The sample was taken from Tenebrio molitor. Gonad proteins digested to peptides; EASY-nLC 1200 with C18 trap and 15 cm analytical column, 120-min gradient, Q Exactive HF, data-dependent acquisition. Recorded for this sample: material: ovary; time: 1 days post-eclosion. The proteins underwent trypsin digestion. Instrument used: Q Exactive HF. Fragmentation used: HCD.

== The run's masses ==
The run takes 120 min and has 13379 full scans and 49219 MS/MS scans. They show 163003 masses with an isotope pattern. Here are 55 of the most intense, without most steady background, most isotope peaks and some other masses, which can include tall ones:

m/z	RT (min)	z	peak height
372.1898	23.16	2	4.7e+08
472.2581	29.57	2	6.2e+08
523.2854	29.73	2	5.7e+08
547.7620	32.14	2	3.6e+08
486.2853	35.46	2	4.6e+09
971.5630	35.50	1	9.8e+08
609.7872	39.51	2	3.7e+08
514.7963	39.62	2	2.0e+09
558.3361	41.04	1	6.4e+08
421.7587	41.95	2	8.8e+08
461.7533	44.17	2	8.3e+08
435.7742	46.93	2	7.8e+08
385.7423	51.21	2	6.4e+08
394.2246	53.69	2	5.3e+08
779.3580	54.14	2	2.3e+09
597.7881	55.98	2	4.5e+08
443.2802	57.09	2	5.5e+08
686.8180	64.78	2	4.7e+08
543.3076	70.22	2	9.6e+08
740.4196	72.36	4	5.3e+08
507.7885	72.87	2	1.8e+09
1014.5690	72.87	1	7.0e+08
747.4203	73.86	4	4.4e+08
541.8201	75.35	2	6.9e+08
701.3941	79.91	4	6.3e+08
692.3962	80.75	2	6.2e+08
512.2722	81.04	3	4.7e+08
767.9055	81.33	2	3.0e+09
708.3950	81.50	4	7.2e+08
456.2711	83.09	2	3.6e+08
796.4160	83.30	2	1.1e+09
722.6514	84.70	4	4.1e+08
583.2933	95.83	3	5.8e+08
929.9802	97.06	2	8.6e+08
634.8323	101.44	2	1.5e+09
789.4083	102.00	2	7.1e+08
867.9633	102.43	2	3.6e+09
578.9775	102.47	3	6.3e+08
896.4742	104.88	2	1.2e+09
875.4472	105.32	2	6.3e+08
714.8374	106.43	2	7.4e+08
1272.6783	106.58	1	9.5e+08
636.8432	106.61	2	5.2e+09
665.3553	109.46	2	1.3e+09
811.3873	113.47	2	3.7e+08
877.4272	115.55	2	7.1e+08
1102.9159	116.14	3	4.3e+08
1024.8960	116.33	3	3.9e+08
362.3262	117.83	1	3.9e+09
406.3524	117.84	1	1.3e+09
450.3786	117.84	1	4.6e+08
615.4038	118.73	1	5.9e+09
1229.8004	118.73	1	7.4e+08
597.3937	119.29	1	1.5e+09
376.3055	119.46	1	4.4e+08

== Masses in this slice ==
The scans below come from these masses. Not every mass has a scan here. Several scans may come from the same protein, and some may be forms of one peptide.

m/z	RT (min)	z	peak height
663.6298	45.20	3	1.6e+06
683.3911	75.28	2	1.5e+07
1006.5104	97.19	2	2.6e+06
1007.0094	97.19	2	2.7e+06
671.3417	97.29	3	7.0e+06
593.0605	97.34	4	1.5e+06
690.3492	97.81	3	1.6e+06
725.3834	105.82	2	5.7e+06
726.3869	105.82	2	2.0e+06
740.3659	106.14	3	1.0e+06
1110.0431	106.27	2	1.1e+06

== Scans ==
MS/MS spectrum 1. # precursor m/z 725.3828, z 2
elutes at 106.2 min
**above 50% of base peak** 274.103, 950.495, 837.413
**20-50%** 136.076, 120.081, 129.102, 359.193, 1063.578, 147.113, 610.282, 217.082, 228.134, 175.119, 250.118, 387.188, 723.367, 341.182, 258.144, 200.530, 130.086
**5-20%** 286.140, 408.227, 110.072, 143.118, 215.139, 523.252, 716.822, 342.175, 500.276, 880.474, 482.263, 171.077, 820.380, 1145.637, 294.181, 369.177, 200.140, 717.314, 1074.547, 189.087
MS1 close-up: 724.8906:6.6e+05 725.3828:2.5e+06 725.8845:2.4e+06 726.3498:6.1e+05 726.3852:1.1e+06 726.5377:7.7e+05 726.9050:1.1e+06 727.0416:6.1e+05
Assignments:
147.113 y1 +K
294.181 y2 +F
408.227 y3 +N
523.252 y4 +D
610.282 y5 +S
723.367 y6 +L
837.413 y7 +N
950.495 y8 +L
1063.578 y9 +L
217.082 b2 +TD
274.103 b3 +G
387.188 b4 +L
500.276 b5 +L
129.102 y1-H2O
130.086 y1-NH3
820.380 y7-NH3
369.177 b4-H2O
482.263 b5-H2O
189.087 a2
359.193 a4
200.140 int. LN-CO
228.134 int. LN
286.140 int. DGL
120.081 imm(F)
Best hit: TDGLLLNLSDNFK
ID confidence: 0.99
Source protein: Uncharacterized protein (GEV33_008585, A0A8J6LHY3)

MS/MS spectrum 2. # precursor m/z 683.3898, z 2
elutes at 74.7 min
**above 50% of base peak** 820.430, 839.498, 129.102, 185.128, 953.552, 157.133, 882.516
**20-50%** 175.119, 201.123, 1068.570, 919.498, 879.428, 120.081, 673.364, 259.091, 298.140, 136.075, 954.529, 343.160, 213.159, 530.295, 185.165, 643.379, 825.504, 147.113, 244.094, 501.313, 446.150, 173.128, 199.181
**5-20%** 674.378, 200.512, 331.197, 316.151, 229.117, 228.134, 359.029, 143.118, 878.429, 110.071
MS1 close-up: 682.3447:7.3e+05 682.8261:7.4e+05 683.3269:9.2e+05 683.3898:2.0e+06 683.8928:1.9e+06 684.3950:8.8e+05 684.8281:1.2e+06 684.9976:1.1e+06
Assignments:
147.113 y1 +K
331.197 y3 +SP
530.295 y5 +AQ
643.379 y6 +L
839.498 y8 +PV
954.529 y9 +D
1068.570 y10 +N
185.128 b2 +AL
129.102 y1-H2O
157.133 a2
674.378 p-H2O 2+
343.160 int. IND
Best hit: ALINDPVLAQSPK
ID confidence: 0.99
Source protein: Uncharacterized protein (GEV33_008585, A0A8J6LHY3)
Likely co-fragmented peptide: SDNEVFQEALGR (2+), giving y1 175.119, b4 446.150, y6 673.364, y7 820.430, y8 919.498

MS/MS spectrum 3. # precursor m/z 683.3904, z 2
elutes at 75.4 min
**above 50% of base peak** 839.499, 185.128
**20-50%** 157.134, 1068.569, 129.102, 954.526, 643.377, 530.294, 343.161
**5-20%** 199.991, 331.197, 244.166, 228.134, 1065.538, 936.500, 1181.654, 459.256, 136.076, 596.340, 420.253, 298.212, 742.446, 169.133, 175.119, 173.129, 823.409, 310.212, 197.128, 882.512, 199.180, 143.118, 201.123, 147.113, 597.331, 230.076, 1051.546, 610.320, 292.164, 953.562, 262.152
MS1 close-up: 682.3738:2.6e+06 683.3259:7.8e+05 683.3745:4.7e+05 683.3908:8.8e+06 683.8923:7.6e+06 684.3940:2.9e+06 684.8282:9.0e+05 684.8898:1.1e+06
The same precursor as scan 2. Shared peaks include scan 2's b2, y1, y3, y5, y6, y8, y9 and y10.
Assignments:
147.113 y1 +K
244.166 y2 +P
331.197 y3 +S
459.256 y4 +Q
530.294 y5 +A
643.377 y6 +L
742.446 y7 +V
839.499 y8 +P
420.253 y8 2+
954.526 y9 +D
1068.569 y10 +N
1181.654 y11 +I
185.128 b2 +AL
298.212 b3 +I
129.102 y1-H2O
1051.546 y10-NH3
157.134 a2
169.133 int. PV-CO
197.128 int. PV
228.134 int. IN
230.076 int. ND
310.212 int. PVL
343.161 int. IND
596.340 int. PVLAQS
Best hit: ALINDPVLAQSPK
ID confidence: 0.99
Source protein: Uncharacterized protein (GEV33_008585, A0A8J6LHY3)

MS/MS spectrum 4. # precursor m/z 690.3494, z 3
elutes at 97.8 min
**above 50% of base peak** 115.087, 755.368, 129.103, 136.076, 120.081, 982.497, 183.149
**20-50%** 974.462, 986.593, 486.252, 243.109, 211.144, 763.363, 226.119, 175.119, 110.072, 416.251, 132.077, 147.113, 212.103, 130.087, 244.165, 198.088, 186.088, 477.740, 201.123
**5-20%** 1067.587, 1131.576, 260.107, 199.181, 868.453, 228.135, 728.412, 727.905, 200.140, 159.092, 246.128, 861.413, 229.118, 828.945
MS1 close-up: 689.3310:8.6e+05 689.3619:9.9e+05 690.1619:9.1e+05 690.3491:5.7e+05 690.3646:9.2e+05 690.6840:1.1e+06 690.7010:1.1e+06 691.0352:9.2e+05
Assignments:
147.113 y1 +K
763.363 y6
974.462 y8 +PN
755.368 b6
868.453 b7 +I
982.497 b8 +N
129.103 y1-H2O
130.087 y1-NH3
120.081 imm(F)
Best hit: [Carbamidomethyl]-RPSEIDINLPNPQDFEK
ID confidence: 0.20
Could also be: RPSE[Carbamidomethyl]IDINLPNPQDFEK 0.10; RPSEID[Carbamidomethyl]INLPNPQDFEK 0.05
The doubt is over which residue is modified.
Source protein: Uncharacterized protein (GEV33_008585, A0A8J6LHY3), if the peptide is right

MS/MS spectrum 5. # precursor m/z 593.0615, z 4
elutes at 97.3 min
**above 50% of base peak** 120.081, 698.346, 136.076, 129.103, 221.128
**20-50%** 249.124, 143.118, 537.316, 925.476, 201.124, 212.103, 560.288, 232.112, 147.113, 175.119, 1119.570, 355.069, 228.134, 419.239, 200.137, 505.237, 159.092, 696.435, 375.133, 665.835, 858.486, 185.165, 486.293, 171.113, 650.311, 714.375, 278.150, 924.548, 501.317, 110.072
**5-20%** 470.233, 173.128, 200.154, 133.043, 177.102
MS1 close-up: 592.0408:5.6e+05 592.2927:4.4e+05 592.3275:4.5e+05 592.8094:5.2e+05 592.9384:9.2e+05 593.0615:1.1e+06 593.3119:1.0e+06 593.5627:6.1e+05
Assignments:
147.113 y1 +K
1119.570 y9
560.288 y9 2+
665.835 y11 2+ +PN
470.233 b4
698.346 b6 +ID
925.476 b8 +IN
129.103 y1-H2O
486.293 y4-NH3
120.081 imm(F)
Best hit: RPSEIDINLPNPQDFEKEVK selected as M+1
ID confidence: 0.90
Source protein: Uncharacterized protein (GEV33_008585, A0A8J6LHY3)

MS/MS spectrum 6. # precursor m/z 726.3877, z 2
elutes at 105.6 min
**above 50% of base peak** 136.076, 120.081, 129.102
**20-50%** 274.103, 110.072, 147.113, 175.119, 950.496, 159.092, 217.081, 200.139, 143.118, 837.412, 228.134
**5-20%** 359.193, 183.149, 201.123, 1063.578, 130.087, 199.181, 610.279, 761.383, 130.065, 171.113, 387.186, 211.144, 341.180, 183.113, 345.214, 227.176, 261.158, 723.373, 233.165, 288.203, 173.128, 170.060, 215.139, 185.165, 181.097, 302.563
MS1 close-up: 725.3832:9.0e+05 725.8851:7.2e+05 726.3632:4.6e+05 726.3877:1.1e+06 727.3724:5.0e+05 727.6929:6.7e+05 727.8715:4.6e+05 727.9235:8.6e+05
Assignments:
147.113 y1 +K
610.279 y5
723.373 y6 +L
837.412 y7 +N
950.496 y8 +L
1063.578 y9 +L
217.081 b2 +TD
274.103 b3 +G
387.186 b4 +L
129.102 y1-H2O
130.087 y1-NH3
359.193 a4
120.081 imm(F)
Best hit: TDGLLLNLSDNFK selected as M+2
ID confidence: 0.99
Source protein: Uncharacterized protein (GEV33_008585, A0A8J6LHY3)

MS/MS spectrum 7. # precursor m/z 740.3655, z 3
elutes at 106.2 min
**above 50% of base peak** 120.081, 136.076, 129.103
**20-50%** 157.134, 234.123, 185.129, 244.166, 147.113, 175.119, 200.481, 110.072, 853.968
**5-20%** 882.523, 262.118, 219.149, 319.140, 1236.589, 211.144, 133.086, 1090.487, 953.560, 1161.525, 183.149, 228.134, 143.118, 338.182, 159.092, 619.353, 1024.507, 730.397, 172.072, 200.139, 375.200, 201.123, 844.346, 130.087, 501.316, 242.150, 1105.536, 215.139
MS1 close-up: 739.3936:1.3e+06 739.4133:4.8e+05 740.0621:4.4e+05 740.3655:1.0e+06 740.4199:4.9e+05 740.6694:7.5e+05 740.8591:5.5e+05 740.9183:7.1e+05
Assignments:
147.113 y1 +K
619.353 y5
1024.507 y9
1236.589 y11 +PD
185.129 b2 +AL
129.103 y1-H2O
130.087 y1-NH3
157.134 a2
120.081 imm(F)
Best hit: ALADGIVNNNPDGSFNPFVEK selected as M+1
ID confidence: 0.90
Source protein: Uncharacterized protein (GEV33_008585, A0A8J6LHY3)

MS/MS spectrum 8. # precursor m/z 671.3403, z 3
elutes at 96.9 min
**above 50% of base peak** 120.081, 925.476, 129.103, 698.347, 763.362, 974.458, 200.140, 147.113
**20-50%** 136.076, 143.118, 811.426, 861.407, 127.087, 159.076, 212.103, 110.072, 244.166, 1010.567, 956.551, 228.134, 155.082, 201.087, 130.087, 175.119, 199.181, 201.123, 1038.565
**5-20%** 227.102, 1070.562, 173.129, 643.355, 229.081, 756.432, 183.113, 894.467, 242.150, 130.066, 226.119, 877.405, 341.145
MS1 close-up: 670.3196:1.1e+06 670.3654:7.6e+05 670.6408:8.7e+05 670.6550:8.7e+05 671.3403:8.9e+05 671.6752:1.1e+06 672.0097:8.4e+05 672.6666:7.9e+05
Assignments:
147.113 y1 +K
763.362 y6
877.405 y7 +N
974.458 y8 +P
698.347 b6
811.426 b7 +I
925.476 b8 +N
1038.565 b9 +L
129.103 y1-H2O
130.087 y1-NH3
130.066 y2-NH3 2+
1010.567 a9
200.140 int. IN-CO
212.103 int. PN
226.119 int. PQ
228.134 int. IN
341.145 int. PQD
120.081 imm(F)
Best hit: RPSEIDINLPNPQDFEK
ID confidence: 0.90
Source protein: Uncharacterized protein (GEV33_008585, A0A8J6LHY3)

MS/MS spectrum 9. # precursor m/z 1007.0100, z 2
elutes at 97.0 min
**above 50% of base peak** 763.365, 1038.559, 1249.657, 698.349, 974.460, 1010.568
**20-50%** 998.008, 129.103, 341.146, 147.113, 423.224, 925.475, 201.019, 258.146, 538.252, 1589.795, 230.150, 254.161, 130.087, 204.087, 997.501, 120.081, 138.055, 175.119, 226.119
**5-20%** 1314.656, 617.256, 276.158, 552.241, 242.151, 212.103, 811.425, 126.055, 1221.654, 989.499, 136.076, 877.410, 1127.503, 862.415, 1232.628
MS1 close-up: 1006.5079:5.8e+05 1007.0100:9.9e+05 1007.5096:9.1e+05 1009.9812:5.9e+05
Assignments:
147.113 y1 +K
276.158 y2 +E
423.224 y3 +F
538.252 y4 +D
763.365 y6 +PQ
877.410 y7 +N
974.460 y8 +P
254.161 b2 +RP
698.349 b6
811.425 b7 +I
925.475 b8 +N
1038.559 b9 +L
1249.657 b11 +PN
1589.795 b14 +PQD
129.103 y1-H2O
130.087 y1-NH3
258.146 y2-H2O
1232.628 b11-NH3
1010.568 a9
1221.654 a11
997.501 p-H2O 2+
212.103 int. PN
226.119 int. PQ
341.146 int. PQD
552.241 int. PNPQD
617.256 int. PQDFE
120.081 imm(F)
998.008 p-H2O 2+ isotope
Best hit: RPSEIDINLPNPQDFEK selected as M+1
ID confidence: 0.99
Source protein: Uncharacterized protein (GEV33_008585, A0A8J6LHY3)

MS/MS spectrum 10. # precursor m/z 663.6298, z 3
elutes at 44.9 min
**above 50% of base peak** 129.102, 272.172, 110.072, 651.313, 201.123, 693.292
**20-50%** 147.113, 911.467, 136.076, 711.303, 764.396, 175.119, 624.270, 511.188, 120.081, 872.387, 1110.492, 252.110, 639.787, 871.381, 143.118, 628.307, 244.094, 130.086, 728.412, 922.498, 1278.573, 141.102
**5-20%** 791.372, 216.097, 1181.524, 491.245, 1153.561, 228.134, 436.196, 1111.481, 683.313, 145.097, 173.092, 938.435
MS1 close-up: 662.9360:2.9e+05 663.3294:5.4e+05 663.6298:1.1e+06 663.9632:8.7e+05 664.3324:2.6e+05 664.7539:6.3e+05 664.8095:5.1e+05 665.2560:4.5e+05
Assignments:
147.113 y1 +K
491.245 y4 +NTE
628.307 y5 +H
791.372 y6 +Y
938.435 y7 +F
1110.492 y9 +GD
1181.524 y10 +A
1278.573 y11 +P
639.787 y11 2+
683.313 y12 2+ +S
252.110 b2 +HN
511.188 b5 +GSD
624.270 b6 +L
711.303 b7 +S
129.102 y1-H2O
130.086 y1-NH3
693.292 b7-H2O
201.123 int. LS
216.097 int. NT
244.094 int. AGD
110.072 imm(H)
120.081 imm(F)
136.076 imm(Y)
Best hit: HNGSDLSPAGDFYHNTEK
ID confidence: 0.99
Source protein: Uncharacterized protein (GEV33_008585, A0A8J6LHY3)

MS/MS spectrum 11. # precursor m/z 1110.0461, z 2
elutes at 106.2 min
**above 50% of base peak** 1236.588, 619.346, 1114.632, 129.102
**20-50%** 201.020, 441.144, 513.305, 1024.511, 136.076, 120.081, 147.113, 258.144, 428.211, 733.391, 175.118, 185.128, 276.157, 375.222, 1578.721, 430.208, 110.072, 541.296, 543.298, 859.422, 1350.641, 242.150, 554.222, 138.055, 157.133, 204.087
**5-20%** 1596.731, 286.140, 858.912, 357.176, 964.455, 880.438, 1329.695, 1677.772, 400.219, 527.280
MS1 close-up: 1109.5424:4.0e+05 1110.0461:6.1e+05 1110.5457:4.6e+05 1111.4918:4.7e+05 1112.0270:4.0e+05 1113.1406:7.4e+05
Assignments:
147.113 y1 +K
276.157 y2 +E
375.222 y3 +V
619.346 y5 +PF
733.391 y6 +N
1024.511 y9 +GSF
1236.588 y11 +PD
1350.641 y12 +N
1578.721 y14 +NN
1677.772 y15 +V
185.128 b2 +AL
428.211 b5 +ADG
541.296 b6 +I
129.102 y1-H2O
258.144 y2-H2O
157.133 a2
400.219 a5
513.305 a6
286.140 int. DGI
357.176 int. LADG
120.081 imm(F)
Best hit: ALADGIVNNNPDGSFNPFVEK selected as M+1
ID confidence: 0.99
Source protein: Uncharacterized protein (GEV33_008585, A0A8J6LHY3)

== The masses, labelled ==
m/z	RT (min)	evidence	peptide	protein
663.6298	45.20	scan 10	HNGSDLSPAGDFYHNTEK	Uncharacterized protein (A0A8J6LHY3)
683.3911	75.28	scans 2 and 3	ALINDPVLAQSPK	Uncharacterized protein (A0A8J6LHY3)
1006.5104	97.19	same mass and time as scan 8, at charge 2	RPSEIDINLPNPQDFEK	Uncharacterized protein (A0A8J6LHY3)
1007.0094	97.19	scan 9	RPSEIDINLPNPQDFEK selected as M+1	Uncharacterized protein (A0A8J6LHY3)
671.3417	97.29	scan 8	RPSEIDINLPNPQDFEK	Uncharacterized protein (A0A8J6LHY3)
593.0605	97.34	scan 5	RPSEIDINLPNPQDFEKEVK selected as M+1	Uncharacterized protein (A0A8J6LHY3)
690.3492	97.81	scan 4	[Carbamidomethyl]-RPSEIDINLPNPQDFEK (only a guess)	Uncharacterized protein (A0A8J6LHY3), if the peptide is right
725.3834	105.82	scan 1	TDGLLLNLSDNFK	Uncharacterized protein (A0A8J6LHY3)
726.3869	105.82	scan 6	TDGLLLNLSDNFK selected as M+2	Uncharacterized protein (A0A8J6LHY3)
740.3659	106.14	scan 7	ALADGIVNNNPDGSFNPFVEK selected as M+1	Uncharacterized protein (A0A8J6LHY3)
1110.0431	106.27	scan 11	ALADGIVNNNPDGSFNPFVEK selected as M+1	Uncharacterized protein (A0A8J6LHY3)

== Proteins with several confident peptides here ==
- Scans 1, 2, 3, 5, 6, 7, 8, 9, 10 and 11: 6 peptides of Uncharacterized protein (GEV33_008585, A0A8J6LHY3). These scans cover residues 264-294, 332-352 and 657-689 of its 1277 residues. Scan 4 may belong here too.